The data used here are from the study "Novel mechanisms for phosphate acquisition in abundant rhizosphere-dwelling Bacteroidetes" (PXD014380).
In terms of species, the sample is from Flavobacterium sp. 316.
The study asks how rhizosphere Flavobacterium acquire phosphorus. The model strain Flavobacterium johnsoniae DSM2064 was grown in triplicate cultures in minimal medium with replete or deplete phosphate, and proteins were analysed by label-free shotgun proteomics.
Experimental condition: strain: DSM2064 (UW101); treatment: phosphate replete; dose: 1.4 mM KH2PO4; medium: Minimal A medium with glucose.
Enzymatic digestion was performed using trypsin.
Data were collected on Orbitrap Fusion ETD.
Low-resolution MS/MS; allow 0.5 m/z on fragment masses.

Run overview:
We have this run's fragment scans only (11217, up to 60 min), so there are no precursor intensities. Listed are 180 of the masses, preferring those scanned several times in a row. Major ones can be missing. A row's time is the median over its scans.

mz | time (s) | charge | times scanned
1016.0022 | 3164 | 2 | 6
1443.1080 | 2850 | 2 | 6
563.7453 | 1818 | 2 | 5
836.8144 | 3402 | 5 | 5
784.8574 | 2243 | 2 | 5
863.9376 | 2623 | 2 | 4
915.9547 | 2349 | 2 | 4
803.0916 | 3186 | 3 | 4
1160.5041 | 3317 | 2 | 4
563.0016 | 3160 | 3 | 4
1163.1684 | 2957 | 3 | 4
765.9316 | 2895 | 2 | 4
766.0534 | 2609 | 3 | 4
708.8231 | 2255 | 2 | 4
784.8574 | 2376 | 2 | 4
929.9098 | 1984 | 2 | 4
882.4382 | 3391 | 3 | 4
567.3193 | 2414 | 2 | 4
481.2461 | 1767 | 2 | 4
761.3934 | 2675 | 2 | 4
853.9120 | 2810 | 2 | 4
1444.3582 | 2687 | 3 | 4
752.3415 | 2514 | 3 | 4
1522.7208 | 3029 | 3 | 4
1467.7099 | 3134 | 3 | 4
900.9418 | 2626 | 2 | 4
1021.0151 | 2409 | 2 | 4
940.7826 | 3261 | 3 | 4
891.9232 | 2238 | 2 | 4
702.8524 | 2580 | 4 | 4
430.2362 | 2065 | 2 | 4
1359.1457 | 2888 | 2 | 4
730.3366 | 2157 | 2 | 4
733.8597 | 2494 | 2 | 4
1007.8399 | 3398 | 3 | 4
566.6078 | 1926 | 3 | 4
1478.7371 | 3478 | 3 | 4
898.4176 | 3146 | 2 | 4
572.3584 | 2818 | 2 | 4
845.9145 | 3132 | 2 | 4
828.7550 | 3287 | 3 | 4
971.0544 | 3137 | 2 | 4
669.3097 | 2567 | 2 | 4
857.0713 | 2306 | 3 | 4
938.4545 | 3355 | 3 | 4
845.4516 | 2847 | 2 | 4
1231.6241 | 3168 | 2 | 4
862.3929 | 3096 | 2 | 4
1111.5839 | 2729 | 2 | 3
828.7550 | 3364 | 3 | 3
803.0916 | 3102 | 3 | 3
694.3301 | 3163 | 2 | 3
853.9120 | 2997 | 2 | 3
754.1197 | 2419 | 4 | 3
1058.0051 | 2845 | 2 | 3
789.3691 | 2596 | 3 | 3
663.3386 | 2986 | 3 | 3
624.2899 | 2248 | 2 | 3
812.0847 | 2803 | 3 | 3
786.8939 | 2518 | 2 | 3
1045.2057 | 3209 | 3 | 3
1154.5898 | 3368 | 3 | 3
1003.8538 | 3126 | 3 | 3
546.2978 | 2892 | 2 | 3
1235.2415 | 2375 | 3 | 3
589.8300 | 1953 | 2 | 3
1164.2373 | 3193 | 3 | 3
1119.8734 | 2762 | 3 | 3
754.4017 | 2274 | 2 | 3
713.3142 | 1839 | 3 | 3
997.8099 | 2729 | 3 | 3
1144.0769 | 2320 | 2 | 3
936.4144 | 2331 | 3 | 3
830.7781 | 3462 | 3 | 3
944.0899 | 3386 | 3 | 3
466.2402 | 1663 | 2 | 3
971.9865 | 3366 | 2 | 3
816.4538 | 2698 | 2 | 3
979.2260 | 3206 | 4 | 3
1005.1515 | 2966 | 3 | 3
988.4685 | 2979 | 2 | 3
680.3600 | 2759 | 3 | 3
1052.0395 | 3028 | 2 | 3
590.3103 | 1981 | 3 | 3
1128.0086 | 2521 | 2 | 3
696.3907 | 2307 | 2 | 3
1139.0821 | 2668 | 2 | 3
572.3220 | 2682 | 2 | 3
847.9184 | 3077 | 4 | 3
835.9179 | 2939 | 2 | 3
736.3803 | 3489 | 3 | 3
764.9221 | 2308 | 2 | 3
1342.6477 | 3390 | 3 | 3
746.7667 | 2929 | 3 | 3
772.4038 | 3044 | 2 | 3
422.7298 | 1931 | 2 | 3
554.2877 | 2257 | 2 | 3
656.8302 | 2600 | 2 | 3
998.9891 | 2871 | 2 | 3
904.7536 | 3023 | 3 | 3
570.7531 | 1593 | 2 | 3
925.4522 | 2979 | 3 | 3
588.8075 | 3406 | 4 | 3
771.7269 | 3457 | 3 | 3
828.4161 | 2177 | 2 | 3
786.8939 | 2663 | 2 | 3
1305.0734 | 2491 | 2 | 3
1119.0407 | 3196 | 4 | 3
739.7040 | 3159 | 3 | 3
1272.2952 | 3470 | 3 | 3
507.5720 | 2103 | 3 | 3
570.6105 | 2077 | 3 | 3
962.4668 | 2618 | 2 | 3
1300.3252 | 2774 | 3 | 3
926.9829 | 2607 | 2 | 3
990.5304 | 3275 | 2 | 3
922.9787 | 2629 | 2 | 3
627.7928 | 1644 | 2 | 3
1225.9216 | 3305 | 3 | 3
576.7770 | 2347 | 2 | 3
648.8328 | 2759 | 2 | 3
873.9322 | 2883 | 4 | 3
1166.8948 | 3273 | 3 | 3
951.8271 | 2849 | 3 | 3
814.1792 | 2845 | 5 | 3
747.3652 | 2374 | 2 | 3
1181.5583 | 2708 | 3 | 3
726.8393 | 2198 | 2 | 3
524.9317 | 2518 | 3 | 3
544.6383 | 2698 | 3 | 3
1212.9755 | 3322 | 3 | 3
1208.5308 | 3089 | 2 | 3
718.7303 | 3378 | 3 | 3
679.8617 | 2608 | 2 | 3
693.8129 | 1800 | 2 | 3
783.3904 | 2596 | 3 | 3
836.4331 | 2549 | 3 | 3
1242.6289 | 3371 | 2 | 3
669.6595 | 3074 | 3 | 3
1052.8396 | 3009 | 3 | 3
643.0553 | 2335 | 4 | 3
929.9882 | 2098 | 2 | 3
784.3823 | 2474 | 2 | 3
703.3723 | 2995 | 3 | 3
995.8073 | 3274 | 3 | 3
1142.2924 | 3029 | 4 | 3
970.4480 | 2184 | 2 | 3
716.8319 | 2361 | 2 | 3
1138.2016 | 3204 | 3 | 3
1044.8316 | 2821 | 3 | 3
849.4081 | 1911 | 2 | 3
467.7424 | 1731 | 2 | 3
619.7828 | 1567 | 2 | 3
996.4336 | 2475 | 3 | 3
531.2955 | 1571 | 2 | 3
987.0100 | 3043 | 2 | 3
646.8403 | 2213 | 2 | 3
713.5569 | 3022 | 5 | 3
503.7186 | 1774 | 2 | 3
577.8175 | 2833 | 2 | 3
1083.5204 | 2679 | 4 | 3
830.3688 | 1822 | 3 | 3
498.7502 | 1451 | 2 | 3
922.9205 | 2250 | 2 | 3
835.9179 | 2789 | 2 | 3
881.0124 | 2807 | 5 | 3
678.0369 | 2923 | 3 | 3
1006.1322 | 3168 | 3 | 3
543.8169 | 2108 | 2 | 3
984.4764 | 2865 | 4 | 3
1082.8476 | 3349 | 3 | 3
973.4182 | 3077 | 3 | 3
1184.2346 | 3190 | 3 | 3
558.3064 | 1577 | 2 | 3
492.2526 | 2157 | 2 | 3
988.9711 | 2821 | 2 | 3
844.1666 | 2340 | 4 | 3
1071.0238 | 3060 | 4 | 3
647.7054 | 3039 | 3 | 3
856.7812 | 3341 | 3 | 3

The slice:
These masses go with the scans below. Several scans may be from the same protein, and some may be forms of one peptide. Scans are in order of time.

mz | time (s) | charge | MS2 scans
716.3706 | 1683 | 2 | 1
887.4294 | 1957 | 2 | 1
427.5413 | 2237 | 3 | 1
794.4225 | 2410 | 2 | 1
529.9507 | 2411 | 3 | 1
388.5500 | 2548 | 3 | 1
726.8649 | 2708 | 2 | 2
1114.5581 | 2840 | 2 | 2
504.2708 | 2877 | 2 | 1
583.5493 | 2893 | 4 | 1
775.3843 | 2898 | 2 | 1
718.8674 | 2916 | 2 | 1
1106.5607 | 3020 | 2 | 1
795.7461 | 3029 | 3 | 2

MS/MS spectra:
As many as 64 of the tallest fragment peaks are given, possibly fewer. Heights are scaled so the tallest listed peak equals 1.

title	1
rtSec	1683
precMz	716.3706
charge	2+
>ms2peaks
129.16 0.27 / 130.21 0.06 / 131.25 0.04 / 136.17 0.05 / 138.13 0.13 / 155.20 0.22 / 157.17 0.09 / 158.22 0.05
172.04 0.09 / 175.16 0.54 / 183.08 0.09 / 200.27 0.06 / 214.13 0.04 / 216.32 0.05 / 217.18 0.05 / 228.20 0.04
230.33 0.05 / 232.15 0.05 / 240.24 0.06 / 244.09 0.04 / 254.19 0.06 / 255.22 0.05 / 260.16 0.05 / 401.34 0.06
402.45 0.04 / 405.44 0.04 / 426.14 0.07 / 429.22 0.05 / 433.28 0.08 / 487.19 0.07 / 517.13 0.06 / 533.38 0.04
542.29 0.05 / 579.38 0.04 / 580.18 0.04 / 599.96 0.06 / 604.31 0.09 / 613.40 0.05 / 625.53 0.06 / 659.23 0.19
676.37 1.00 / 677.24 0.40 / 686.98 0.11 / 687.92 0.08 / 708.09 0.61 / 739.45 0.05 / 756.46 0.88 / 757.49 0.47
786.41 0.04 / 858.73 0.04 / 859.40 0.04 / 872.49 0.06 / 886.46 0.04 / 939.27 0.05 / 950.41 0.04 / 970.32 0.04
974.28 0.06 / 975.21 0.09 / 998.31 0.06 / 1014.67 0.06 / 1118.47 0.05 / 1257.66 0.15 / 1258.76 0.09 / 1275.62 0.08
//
Peak assignments: 175.16 [y1 +R]; 756.46 [y6]; 1275.62 [y10]; 433.28 [b3 +RFE]; 676.37 [b5 +QD]; 886.46 [b7 +PI]; 1014.67 [b8 +Q]; 1257.66 [b10 +KD]; 157.17 [y1-H2O]; 401.34 [y3-NH3]; 739.45 [y6-NH3]; 129.16 [a1]; 533.38 [a4]; 659.23 [b5-NH3 or y5]; 677.24 [b5 iso1]; 757.49 [y6 iso1]; 1258.76 [b10 iso1]
Putative IDs:
- RFEQDPIQKDR [0.99]
Protein: Type VI secretion system contractile sheath protein TssC (EJB19_15125, A0AA94JNI0, Flavobacterium columnare)

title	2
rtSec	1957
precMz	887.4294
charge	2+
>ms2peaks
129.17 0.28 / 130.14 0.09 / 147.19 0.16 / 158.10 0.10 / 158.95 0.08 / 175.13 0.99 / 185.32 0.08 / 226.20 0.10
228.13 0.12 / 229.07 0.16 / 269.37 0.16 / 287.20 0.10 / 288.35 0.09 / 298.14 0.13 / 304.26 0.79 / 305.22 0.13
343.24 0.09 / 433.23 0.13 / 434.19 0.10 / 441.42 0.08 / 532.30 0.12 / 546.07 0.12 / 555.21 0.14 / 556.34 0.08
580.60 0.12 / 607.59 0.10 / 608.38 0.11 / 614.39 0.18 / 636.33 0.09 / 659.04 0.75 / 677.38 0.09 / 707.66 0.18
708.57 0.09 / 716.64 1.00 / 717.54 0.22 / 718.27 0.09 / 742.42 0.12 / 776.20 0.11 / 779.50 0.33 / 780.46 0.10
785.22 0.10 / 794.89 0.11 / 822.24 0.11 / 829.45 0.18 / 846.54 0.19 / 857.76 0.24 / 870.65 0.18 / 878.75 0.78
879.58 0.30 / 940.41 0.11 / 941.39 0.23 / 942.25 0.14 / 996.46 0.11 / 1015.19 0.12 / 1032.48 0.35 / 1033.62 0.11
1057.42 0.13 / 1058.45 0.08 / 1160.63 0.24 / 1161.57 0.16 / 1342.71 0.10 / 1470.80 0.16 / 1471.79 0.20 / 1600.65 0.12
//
Peak assignments: 175.13 [y1 +R]; 304.26 [y2 +E]; 433.23 [y3 +E]; 532.30 [y4 +V]; 846.54 [y7 +ENA]; 1032.48 [y8 +W]; 1160.63 [y9 +K]; 659.04 [y10^2 +R]; 716.64 [y11^2 +D]; 228.13 [b2 +LN]; 343.24 [b3 +D]; 614.39 [b5 +DR]; 742.42 [b6 +K]; 1470.80 [b12]; 158.10 [y1-NH3]; 287.20 [y2-NH3]; 829.45 [y7-NH3]; 878.75 [prec-H2O^2]; 1033.62 [y8 iso1]; 1161.57 [y9 iso1]
Putative IDs:
- LNDDRKWENAVEER [0.99]
Protein: Phosphoribosylformylglycinamidine synthase (purL, A0A444W5F8, Flavobacterium anhuiense)

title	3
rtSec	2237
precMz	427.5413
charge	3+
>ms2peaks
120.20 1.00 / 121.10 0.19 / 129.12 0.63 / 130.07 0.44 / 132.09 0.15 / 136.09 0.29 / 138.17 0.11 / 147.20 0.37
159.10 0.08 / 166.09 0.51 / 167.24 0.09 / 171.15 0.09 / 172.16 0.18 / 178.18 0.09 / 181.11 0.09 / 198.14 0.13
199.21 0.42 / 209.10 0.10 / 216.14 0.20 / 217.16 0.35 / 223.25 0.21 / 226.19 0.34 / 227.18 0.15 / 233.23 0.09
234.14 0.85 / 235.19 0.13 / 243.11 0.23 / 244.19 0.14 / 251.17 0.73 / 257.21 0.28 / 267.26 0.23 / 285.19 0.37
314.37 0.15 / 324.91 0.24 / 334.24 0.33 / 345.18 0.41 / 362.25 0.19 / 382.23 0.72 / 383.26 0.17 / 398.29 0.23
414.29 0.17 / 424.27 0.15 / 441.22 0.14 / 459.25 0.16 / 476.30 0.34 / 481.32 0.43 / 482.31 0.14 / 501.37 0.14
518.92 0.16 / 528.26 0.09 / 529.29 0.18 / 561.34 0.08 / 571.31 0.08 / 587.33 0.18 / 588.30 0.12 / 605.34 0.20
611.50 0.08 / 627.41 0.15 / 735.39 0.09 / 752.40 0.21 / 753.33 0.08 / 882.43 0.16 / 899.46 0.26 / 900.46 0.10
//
Peak assignments: 147.20 [y1 +K]; 234.14 [y2 +S]; 362.25 [y3 +Q]; 476.30 [y4 +N]; 605.34 [y5 +E]; 752.40 [y6 +F]; 899.46 [y7 +F]; 518.92 [y8^2 +H]; 382.23 [b3 +MIH]; 529.29 [b4 +F]; 129.12 [y1-H2O]; 216.14 [y2-H2O]; 345.18 [y3-NH3]; 459.25 [y4-NH3]; 735.39 [y6-NH3]; 882.43 [y7-NH3]; 217.16 [a2]; 120.20 [immonium F]; 383.26 [b3 iso1]; 753.33 [y6 iso1]; 900.46 [y7 iso1]
Putative IDs:
- MIHFFENQSK [0.99]
Protein: Phosphoribosylformylglycinamidine synthase (purL, A0A444W5F8, Flavobacterium anhuiense)

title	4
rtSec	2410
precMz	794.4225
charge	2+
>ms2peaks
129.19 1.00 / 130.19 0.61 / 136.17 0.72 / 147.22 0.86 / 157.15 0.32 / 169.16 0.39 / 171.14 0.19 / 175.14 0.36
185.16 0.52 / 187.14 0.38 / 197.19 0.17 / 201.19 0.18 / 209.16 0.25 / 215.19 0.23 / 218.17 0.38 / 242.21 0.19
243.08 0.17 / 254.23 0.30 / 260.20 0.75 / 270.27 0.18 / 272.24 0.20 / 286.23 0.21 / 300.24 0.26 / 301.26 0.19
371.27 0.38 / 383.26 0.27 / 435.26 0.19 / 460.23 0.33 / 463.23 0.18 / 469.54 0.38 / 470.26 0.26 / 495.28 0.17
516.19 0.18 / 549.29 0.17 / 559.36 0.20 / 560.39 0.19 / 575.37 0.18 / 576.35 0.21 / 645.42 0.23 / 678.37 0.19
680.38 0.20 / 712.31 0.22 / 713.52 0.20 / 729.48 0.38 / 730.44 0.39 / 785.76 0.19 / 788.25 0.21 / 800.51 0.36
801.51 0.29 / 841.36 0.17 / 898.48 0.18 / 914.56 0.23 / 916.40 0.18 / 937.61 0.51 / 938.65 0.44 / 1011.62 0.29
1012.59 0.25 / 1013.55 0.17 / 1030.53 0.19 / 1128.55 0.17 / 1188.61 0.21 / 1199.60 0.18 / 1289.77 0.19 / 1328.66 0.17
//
Peak assignments: 147.22 [y1 +K]; 260.20 [y2 +L]; 460.23 [y4 +AE]; 559.36 [y5 +V]; 729.48 [y7 +GL]; 800.51 [y8 +A]; 937.61 [y9 +H]; 469.54 [y9^2]; 187.14 [b2 +EG]; 300.24 [b3 +I]; 788.25 [b7]; 916.40 [b9 +AG]; 1128.55 [b11 +LV]; 1199.60 [b12 +A]; 1328.66 [b13 +E]; 129.19 [y1-H2O]; 242.21 [y2-H2O]; 371.27 [y3-H2O]; 169.16 [b2-H2O]; 383.26 [b4-H2O]; 470.26 [b5-H2O]; 841.36 [b8-H2O]; 898.48 [b9-H2O]; 1011.62 [b10-H2O]; 272.24 [a3]; 785.76 [prec-H2O^2]; 136.17 [immonium Y]
Putative IDs:
- EGITSYHAGLVAELK [0.99]
Protein: Outer membrane protein beta-barrel domain-containing protein (BB050_02377, A0AAC9D0F6, Flavobacterium anhuiense)

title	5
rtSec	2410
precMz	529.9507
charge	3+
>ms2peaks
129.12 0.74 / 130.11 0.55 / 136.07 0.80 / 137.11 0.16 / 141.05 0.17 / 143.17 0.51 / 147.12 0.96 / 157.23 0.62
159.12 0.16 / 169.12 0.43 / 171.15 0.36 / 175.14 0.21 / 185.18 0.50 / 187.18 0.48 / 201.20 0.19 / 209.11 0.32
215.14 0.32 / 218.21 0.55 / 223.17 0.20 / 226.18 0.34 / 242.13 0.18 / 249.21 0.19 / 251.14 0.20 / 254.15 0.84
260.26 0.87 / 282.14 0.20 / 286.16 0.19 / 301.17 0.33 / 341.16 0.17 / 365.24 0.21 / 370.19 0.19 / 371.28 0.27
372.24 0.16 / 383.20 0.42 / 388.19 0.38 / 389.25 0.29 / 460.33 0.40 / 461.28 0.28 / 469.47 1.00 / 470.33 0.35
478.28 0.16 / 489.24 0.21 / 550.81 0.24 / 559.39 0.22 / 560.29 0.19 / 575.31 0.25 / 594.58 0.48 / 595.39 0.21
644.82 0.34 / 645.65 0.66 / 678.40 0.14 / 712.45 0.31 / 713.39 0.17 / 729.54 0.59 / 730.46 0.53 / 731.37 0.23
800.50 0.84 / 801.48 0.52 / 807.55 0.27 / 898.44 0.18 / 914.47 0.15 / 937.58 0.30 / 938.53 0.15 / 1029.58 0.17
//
The same neutral mass as scan 4, at another charge and at about the same time. Shared peaks include scan 4's y1, y2, y4, y5, y7, y8, y9 and y9^2.
Peak assignments: 147.12 [y1 +K]; 260.26 [y2 +L]; 389.25 [y3 +E]; 460.33 [y4 +A]; 559.39 [y5 +V]; 729.54 [y7 +GL]; 365.24 [y7^2]; 800.50 [y8 +A]; 937.58 [y9 +H]; 469.47 [y9^2]; 550.81 [y10^2 +Y]; 594.58 [y11^2 +S]; 644.82 [y12^2 +T]; 187.18 [b2 +EG]; 201.20 [b4^2 +IT]; 1029.58 [b10]; 129.12 [y1-H2O]; 371.28 [y3-H2O]; 169.12 [b2-H2O]; 282.14 [b3-H2O]; 383.20 [b4-H2O]; 898.44 [b9-H2O]; 159.12 [a2]; 136.07 [immonium Y]; 801.48 [y8 iso1]; 938.53 [y9 iso1]
Putative IDs:
- EGITSYHAGLVAELK [0.99]
Protein: Outer membrane protein beta-barrel domain-containing protein (BB050_02377, A0AAC9D0F6, Flavobacterium anhuiense)

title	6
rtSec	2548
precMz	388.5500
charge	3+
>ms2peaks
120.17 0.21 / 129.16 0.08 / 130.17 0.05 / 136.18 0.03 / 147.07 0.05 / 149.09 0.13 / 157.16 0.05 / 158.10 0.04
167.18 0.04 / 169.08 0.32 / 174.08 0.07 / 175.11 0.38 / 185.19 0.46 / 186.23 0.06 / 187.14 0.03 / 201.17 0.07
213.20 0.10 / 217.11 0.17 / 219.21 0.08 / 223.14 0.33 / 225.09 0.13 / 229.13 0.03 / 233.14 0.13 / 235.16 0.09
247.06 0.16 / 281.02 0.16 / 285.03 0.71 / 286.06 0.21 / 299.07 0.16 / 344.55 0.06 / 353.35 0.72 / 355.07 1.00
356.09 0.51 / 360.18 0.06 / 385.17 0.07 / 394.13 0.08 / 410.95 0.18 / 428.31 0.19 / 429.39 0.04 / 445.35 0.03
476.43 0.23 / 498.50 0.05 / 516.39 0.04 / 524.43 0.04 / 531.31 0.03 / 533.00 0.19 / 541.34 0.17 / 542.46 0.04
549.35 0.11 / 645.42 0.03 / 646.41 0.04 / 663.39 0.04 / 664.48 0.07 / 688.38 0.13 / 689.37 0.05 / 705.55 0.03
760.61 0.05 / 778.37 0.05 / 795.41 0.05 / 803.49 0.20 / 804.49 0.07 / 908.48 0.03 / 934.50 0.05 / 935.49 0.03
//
Peak assignments: 175.11 [y1 +R]; 445.35 [y3 +NR]; 223.14 [y3^2]; 705.55 [y5 +FL]; 353.35 [y5^2]; 410.95 [y6^2 +D]; 476.43 [y7^2 +M]; 533.00 [y8^2 +L]; 213.20 [b2 +VL]; 360.18 [b6^2]; 428.31 [y3-NH3]; 541.34 [y4-NH3]; 688.38 [y5-NH3]; 803.49 [y6-NH3]; 185.19 [a2]; 120.17 [immonium F]; 429.39 [y3-NH3 iso1]; 542.46 [y4-NH3 iso1]; 689.37 [y5-NH3 iso1]; 804.49 [y6-NH3 iso1]
Putative IDs:
- VLMDFLNRR [0.99]
Protein: Type VI secretion system contractile sheath protein TssC (EJB19_15125, A0AA94JNI0, Flavobacterium columnare)

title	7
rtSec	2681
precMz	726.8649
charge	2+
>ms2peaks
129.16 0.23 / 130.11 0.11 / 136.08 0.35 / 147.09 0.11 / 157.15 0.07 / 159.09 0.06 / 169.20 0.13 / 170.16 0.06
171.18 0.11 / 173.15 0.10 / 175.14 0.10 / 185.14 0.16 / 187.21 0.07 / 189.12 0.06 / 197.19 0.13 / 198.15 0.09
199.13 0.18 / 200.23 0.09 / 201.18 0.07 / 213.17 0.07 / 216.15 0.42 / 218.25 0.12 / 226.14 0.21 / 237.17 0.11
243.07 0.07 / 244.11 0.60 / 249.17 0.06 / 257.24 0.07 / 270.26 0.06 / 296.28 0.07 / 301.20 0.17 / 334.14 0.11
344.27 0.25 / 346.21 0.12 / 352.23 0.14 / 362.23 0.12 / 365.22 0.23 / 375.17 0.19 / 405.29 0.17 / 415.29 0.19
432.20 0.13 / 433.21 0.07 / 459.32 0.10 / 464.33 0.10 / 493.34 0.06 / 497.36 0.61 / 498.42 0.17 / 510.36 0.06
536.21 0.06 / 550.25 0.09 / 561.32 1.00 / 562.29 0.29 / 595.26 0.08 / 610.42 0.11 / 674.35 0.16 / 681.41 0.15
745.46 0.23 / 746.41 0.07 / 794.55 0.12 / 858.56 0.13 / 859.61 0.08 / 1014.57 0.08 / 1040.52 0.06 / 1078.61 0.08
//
Peak assignments: 147.09 [y1 +K]; 218.25 [y2 +A]; 365.22 [y3 +M(+15.99)]; 464.33 [y4 +V]; 561.32 [y5 +P]; 674.35 [y6 +I]; 745.46 [y7 +A]; 858.56 [y8 +I]; 1078.61 [y10 +GY]; 244.11 [b2 +NE]; 375.17 [b3 +M]; 432.20 [b4 +G]; 595.26 [b5 +Y]; 129.16 [y1-H2O]; 226.14 [b2-H2O]; 415.29 [b4-NH3]; 216.15 [a2]; 136.08 [immonium Y]; 562.29 [y5 iso1]; 746.41 [y7 iso1]; 859.61 [y8 iso1]
Putative IDs:
- NEMGYIAIPVM(+15.99)AK [0.99]
Protein: Outer membrane protein beta-barrel domain-containing protein (BB050_02377, A0AAC9D0F6, Flavobacterium anhuiense)

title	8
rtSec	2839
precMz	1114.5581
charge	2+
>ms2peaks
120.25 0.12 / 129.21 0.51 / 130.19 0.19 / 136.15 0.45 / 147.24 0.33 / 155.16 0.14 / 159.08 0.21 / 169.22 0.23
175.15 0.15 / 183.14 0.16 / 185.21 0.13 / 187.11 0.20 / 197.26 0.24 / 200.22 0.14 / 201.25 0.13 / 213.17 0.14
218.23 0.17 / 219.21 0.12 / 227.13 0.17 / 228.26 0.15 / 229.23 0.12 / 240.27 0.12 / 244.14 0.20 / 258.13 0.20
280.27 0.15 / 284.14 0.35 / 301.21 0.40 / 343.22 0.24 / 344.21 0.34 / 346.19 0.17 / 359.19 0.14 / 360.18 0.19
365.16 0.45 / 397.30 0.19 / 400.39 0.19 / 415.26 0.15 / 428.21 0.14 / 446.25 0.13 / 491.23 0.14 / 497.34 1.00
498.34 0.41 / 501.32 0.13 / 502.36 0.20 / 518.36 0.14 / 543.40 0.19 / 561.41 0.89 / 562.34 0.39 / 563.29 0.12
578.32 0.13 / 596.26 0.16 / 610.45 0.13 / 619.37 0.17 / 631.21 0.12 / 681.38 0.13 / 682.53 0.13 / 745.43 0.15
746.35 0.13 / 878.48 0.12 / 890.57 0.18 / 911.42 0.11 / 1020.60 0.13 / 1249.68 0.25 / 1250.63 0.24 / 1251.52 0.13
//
Relative to scan 7, this peptide measures about 775.39 Da heavier. Recurring here: scan 7's y1, y2, y3, y5 and y7.
Peak assignments: 147.24 [y1 +K]; 218.23 [y2 +A]; 365.16 [y3 +M(+15.99)]; 561.41 [y5 +PV]; 745.43 [y7 +AI]; 159.08 [b2 +SA]; 258.13 [b3 +V]; 501.32 [b5 +QD]; 890.57 [b8 +FKN]; 129.21 [y1-H2O]; 200.22 [y2-H2O]; 446.25 [y4-H2O]; 631.21 [b6-NH3]; 136.15 [immonium Y]; 562.34 [y5 iso1]
Putative IDs:
- SAVQDFKNEMGYIAIPVM(+15.99)AK [0.90]
Protein: Outer membrane protein beta-barrel domain-containing protein (BB050_02377, A0AAC9D0F6, Flavobacterium anhuiense)

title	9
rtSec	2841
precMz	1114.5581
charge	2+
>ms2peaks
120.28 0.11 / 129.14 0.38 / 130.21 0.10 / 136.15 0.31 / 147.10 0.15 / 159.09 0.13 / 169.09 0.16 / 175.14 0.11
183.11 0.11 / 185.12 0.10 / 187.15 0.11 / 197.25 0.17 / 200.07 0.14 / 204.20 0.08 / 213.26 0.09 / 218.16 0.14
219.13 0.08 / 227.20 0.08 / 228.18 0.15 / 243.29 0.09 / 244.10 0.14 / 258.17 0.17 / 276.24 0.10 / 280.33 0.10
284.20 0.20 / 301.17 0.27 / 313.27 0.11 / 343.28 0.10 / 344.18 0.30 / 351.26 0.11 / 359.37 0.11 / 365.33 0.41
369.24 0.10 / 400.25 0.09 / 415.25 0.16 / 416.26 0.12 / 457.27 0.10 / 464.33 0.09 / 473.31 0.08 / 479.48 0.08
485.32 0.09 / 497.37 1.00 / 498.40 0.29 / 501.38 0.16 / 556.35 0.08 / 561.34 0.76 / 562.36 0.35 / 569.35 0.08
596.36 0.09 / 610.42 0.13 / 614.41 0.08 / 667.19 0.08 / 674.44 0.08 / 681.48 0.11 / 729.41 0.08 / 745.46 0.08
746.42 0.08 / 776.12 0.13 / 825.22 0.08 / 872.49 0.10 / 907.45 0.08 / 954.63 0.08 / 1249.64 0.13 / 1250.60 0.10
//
The same precursor as scan 8 and at about the same time. Recurring here: scan 8's b2, b3, b5, y1, y2, y3, y5 and y7.
Peak assignments: 147.10 [y1 +K]; 218.16 [y2 +A]; 365.33 [y3 +M(+15.99)]; 464.33 [y4 +V]; 561.34 [y5 +P]; 674.44 [y6 +I]; 745.46 [y7 +A]; 159.09 [b2 +SA]; 258.17 [b3 +V]; 501.38 [b5 +QD]; 129.14 [y1-H2O]; 200.07 [y2-H2O]; 369.24 [b4-NH3]; 872.49 [b8-H2O]; 473.31 [a5]; 136.15 [immonium Y]; 562.36 [y5 iso1]
Putative IDs:
- SAVQDFKNEMGYIAIPVM(+15.99)AK [0.99]
Protein: Outer membrane protein beta-barrel domain-containing protein (BB050_02377, A0AAC9D0F6, Flavobacterium anhuiense)

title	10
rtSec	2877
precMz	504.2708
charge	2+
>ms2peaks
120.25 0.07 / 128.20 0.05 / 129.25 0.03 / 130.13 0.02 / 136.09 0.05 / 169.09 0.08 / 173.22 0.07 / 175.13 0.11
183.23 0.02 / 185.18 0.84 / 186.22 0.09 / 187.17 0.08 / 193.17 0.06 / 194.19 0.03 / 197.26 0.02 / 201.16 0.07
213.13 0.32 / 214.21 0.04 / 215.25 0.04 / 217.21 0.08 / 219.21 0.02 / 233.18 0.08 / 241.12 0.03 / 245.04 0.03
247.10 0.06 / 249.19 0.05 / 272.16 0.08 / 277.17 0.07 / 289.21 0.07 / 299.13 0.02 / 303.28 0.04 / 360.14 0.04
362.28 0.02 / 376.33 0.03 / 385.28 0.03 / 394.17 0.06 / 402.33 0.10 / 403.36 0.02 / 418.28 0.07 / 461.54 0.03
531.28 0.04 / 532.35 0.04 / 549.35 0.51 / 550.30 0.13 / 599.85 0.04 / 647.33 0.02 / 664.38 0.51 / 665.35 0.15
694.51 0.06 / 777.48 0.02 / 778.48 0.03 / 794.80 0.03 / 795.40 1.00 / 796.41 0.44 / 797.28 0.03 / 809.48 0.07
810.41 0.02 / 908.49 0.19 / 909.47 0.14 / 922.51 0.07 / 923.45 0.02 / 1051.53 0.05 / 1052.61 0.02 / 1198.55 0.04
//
Against scan 6, the neutral mass is about 156.10 Da lighter. Recurring here: scan 6's b2 and y1. Moved by the same mass: that scan's y3 to 289.21 (y2 here), y5 to 549.35 (y4 here).
Peak assignments: 175.13 [y1 +R]; 289.21 [y2 +N]; 402.33 [y3 +L]; 549.35 [y4 +F]; 664.38 [y5 +D]; 795.40 [y6 +M]; 908.49 [y7 +L]; 213.13 [b2 +VL]; 272.16 [y2-NH3]; 385.28 [y3-NH3]; 531.28 [y4-H2O]; 647.33 [y5-NH3]; 777.48 [y6-H2O]; 778.48 [y6-NH3]; 185.18 [a2]; 120.25 [immonium F]; 403.36 [y3 iso1]; 550.30 [y4 iso1]; 665.35 [y5 iso1]; 796.41 [y6 iso1]; 909.47 [y7 iso1]
Putative IDs:
- VLMDFLNR [0.99]
Protein: Type VI secretion system contractile sheath protein TssC (EJB19_15125, A0AA94JNI0, Flavobacterium columnare)

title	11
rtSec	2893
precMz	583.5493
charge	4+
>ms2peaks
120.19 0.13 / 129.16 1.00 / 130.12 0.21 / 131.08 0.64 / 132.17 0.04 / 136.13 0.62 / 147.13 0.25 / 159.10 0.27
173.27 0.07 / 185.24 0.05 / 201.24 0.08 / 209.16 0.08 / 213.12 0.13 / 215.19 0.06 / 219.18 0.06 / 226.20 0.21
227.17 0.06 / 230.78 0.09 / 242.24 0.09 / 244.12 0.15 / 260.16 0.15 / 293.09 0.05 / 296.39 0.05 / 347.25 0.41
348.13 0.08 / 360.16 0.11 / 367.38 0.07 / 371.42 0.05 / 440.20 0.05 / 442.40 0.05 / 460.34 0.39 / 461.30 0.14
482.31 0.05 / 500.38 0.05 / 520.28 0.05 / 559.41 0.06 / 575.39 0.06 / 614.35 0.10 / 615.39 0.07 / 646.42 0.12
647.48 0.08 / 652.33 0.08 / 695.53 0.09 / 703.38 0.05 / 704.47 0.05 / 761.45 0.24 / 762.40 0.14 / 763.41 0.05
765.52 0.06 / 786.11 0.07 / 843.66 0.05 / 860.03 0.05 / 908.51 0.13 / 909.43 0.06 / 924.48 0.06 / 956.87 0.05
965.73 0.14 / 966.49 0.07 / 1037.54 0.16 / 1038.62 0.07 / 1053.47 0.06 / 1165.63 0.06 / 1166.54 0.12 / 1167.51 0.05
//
Peak assignments: 147.13 [y1 +K]; 260.16 [y2 +L]; 347.25 [y3 +S]; 460.34 [y4 +I]; 230.78 [y4^2]; 559.41 [y5 +V]; 646.42 [y6 +S]; 761.45 [y7 +D]; 908.51 [y8 +F]; 1037.54 [y9 +E]; 1165.63 [y10 +K]; 704.47 [y12^2 +EI]; 965.73 [y16^2]; 159.10 [b2 +SA]; 614.35 [b6]; 924.48 [b8 +FY]; 1053.47 [b9 +E]; 1166.54 [b10 +I]; 129.16 [y1-H2O]; 242.24 [y2-H2O]; 442.40 [y4-H2O]; 695.53 [y12-H2O^2]; 482.31 [b5-NH3]; 703.38 [b12-H2O^2]; 131.08 [a2]; 120.19 [immonium F]; 136.13 [immonium Y]; 461.30 [y4 iso1]; 762.40 [y7 iso1]; 909.43 [y8 iso1]; 1038.62 [y9 iso1]; 1167.51 [b10 iso1]
Putative IDs:
- SADKPDFYEIKEFDSVISLK [0.99]
Protein: Phosphoribosylformylglycinamidine synthase (purL, A0A444W5F8, Flavobacterium anhuiense)

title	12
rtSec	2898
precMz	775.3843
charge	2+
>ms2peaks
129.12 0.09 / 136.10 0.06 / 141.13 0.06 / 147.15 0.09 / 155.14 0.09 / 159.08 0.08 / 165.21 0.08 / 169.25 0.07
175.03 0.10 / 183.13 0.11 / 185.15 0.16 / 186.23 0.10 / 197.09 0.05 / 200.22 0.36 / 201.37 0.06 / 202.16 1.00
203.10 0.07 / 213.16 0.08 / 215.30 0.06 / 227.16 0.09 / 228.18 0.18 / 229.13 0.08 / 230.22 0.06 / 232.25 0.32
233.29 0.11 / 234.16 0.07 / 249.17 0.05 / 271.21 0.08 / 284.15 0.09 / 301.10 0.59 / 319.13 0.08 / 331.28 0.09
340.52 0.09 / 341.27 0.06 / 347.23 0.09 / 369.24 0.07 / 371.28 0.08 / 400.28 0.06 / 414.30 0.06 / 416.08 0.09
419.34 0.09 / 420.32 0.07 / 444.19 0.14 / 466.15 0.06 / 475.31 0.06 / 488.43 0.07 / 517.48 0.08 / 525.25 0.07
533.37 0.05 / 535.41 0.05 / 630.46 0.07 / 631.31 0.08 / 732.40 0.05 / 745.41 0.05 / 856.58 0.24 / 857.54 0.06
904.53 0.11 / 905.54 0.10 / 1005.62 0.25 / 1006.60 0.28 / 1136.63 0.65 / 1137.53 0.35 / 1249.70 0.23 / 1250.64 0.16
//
Peak assignments: 232.25 [y2 +GR]; 331.28 [y3 +V]; 630.46 [y5 +WL]; 904.53 [y7 +C(+57.02)N]; 1005.62 [y8 +T]; 1136.63 [y9 +M]; 1249.70 [y10 +L]; 202.16 [b2 +SN]; 301.10 [b3 +V]; 414.30 [b4 +L]; 215.30 [y2-NH3]; 185.15 [b2-NH3]; 284.15 [b3-NH3]; 159.08 [immonium W]; 1137.53 [y9 iso1]; 1250.64 [y10 iso1]
Putative IDs:
- SNVLMTC(+57.02)NWLVGR [0.99]
Protein: Type VI secretion system contractile sheath protein TssC (EJB19_15125, A0AA94JNI0, Flavobacterium columnare)

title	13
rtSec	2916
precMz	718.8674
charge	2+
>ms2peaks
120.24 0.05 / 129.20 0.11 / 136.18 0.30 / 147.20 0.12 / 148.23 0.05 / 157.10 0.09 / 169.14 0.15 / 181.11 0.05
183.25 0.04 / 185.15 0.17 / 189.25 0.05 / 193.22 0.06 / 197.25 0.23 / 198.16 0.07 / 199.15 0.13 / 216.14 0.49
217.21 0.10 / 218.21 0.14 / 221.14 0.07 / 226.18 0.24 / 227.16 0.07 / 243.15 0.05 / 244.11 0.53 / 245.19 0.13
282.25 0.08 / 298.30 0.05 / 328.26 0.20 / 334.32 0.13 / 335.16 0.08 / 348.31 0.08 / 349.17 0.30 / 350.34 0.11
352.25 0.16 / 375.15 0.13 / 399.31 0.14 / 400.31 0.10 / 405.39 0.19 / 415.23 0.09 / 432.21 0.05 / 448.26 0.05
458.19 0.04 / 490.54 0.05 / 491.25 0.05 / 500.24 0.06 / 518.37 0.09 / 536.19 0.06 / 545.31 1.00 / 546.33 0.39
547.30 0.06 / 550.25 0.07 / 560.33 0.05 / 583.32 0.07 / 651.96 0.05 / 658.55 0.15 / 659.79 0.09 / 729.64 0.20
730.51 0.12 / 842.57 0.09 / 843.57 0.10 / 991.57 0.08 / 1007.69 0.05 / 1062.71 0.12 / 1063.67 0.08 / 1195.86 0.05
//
Compared with scan 7, this peptide measures about 16.00 Da lighter. The peaks in common include that scan's b2, b3, b4, y1 and y2. Shifted by that mass: that scan's y3 to 349.17, y4 to 448.26, y5 to 545.31, y6 to 658.55, y7 to 729.64.
Peak assignments: 147.20 [y1 +K]; 218.21 [y2 +A]; 349.17 [y3 +M]; 448.26 [y4 +V]; 545.31 [y5 +P]; 658.55 [y6 +I]; 729.64 [y7 +A]; 842.57 [y8 +I]; 1062.71 [y10 +GY]; 244.11 [b2 +NE]; 375.15 [b3 +M]; 432.21 [b4 +G]; 129.20 [y1-H2O]; 226.18 [b2-H2O]; 415.23 [b4-NH3]; 216.14 [a2]; 136.18 [immonium Y]; 546.33 [y5 iso1]; 730.51 [y7 iso1]; 1063.67 [y10 iso1]
Putative IDs:
- NEMGYIAIPVMAK [0.99]
Protein: Outer membrane protein beta-barrel domain-containing protein (BB050_02377, A0AAC9D0F6, Flavobacterium anhuiense)

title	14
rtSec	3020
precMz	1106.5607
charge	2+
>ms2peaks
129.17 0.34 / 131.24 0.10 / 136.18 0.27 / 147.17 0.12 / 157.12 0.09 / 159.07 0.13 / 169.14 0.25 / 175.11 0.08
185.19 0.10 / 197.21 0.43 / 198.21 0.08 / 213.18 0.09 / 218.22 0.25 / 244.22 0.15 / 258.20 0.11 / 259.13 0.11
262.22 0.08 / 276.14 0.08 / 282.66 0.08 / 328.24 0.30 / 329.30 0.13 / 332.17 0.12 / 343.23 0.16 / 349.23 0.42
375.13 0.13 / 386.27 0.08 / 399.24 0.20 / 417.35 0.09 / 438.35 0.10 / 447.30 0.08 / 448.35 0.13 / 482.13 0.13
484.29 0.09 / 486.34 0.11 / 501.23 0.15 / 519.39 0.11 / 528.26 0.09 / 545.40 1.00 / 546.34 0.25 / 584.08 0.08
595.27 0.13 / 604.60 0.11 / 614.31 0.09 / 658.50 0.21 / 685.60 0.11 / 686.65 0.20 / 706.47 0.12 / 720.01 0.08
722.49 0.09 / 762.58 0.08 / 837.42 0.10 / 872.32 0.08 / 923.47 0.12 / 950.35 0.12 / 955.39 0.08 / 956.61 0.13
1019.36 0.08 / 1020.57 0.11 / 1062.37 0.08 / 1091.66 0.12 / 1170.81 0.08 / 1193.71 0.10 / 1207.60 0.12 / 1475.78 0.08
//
Relative to scan 8, this peptide measures about 15.99 Da lighter. The peaks in common include that scan's b2, b3, b5, y1 and y2. Shifted by that mass: scan 8's y3 to 349.23, y5 to 545.40.
Peak assignments: 147.17 [y1 +K]; 218.22 [y2 +A]; 349.23 [y3 +M]; 448.35 [y4 +V]; 545.40 [y5 +P]; 658.50 [y6 +I]; 1193.71 [y11]; 159.07 [b2 +SA]; 258.20 [b3 +V]; 386.27 [b4 +Q]; 501.23 [b5 +D]; 1207.60 [b11]; 129.17 [y1-H2O]; 332.17 [y3-NH3]; 528.26 [y5-NH3]; 484.29 [b5-NH3]; 872.32 [b8-H2O]; 131.24 [a2]; 136.18 [immonium Y]; 546.34 [y5 iso1]
Putative IDs:
- SAVQDFKNEMGYIAIPVMAK [0.99]
Protein: Outer membrane protein beta-barrel domain-containing protein (BB050_02377, A0AAC9D0F6, Flavobacterium anhuiense)

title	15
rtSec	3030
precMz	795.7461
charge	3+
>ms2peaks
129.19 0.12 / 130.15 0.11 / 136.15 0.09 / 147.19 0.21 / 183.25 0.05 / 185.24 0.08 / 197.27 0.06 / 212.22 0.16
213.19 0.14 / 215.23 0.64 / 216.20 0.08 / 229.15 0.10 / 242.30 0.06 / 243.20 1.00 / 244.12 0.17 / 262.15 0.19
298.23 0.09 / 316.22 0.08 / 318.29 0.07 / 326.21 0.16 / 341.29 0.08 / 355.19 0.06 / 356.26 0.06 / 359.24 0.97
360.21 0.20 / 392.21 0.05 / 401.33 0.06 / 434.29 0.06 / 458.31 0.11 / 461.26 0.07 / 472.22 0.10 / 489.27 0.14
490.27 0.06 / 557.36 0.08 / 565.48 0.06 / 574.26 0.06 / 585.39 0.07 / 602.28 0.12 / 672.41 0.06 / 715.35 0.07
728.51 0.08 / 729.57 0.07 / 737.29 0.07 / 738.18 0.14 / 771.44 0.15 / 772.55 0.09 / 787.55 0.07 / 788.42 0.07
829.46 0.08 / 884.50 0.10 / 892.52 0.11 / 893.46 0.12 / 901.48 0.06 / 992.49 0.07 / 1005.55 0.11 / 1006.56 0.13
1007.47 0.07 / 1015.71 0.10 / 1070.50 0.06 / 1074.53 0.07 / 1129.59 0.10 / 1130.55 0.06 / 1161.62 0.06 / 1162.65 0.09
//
Peak assignments: 147.19 [y1 +K]; 262.15 [y2 +D]; 359.24 [y3 +P]; 458.31 [y4 +V]; 557.36 [y5 +V]; 728.51 [y7 +GN]; 829.46 [y8 +T]; 992.49 [y9 +Y]; 1129.59 [y10 +H]; 565.48 [y10^2]; 771.44 [y13^2 +IWL]; 1015.71 [y17^2]; 243.20 [b2 +LE]; 356.26 [b3 +L]; 129.19 [y1-H2O]; 1006.56 [y17-H2O^2]; 215.23 [a2]; 341.29 [y3-H2O or b6^2]; 136.15 [immonium Y]; 360.21 [y3 iso1]; 1130.55 [y10 iso1]
Putative IDs:
- LELPNNYIWLHYTGNVVPDK [0.99]
Protein: Uncharacterized protein (BB050_00036, A0AAC9CYS2, Flavobacterium anhuiense)

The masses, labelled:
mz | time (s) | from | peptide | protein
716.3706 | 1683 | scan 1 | RFEQDPIQKDR | Type VI secretion system contractile sheath protein TssC (A0AA94JNI0)
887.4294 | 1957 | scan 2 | LNDDRKWENAVEER | purL
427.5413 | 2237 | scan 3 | MIHFFENQSK | purL
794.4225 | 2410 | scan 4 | EGITSYHAGLVAELK | Outer membrane protein beta-barrel domain-containing protein (A0AAC9D0F6)
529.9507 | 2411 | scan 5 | EGITSYHAGLVAELK | Outer membrane protein beta-barrel domain-containing protein (A0AAC9D0F6)
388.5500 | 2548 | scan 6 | VLMDFLNRR | Type VI secretion system contractile sheath protein TssC (A0AA94JNI0)
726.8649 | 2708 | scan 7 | NEMGYIAIPVM(+15.99)AK | Outer membrane protein beta-barrel domain-containing protein (A0AAC9D0F6)
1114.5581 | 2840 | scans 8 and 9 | SAVQDFKNEMGYIAIPVM(+15.99)AK | Outer membrane protein beta-barrel domain-containing protein (A0AAC9D0F6)
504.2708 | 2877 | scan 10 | VLMDFLNR | Type VI secretion system contractile sheath protein TssC (A0AA94JNI0)
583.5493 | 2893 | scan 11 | SADKPDFYEIKEFDSVISLK | purL
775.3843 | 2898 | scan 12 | SNVLMTC(+57.02)NWLVGR | Type VI secretion system contractile sheath protein TssC (A0AA94JNI0)
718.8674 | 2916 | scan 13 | NEMGYIAIPVMAK | Outer membrane protein beta-barrel domain-containing protein (A0AAC9D0F6)
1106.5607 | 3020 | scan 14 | SAVQDFKNEMGYIAIPVMAK | Outer membrane protein beta-barrel domain-containing protein (A0AAC9D0F6)
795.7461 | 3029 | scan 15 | LELPNNYIWLHYTGNVVPDK | Uncharacterized protein (A0AAC9CYS2)

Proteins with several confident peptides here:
- Scans 1, 6, 10 and 12: 4 peptides of Type VI secretion system contractile sheath protein TssC (EJB19_15125, A0AA94JNI0, Flavobacterium columnare). These scans cover residues 243-255, 360-368 and 406-416 of its 454 residues.
- Scans 2, 3 and 11: 3 peptides of Phosphoribosylformylglycinamidine synthase (purL, A0A444W5F8, Flavobacterium anhuiense). These scans cover residues 1-10, 226-245 and 295-308 of its 1217 residues.
- Scans 4, 5, 7, 8, 9, 13 and 14: 3 peptides of Outer membrane protein beta-barrel domain-containing protein (BB050_02377, A0AAC9D0F6, Flavobacterium anhuiense). These scans cover residues 50-64 and 86-105 of its 186 residues.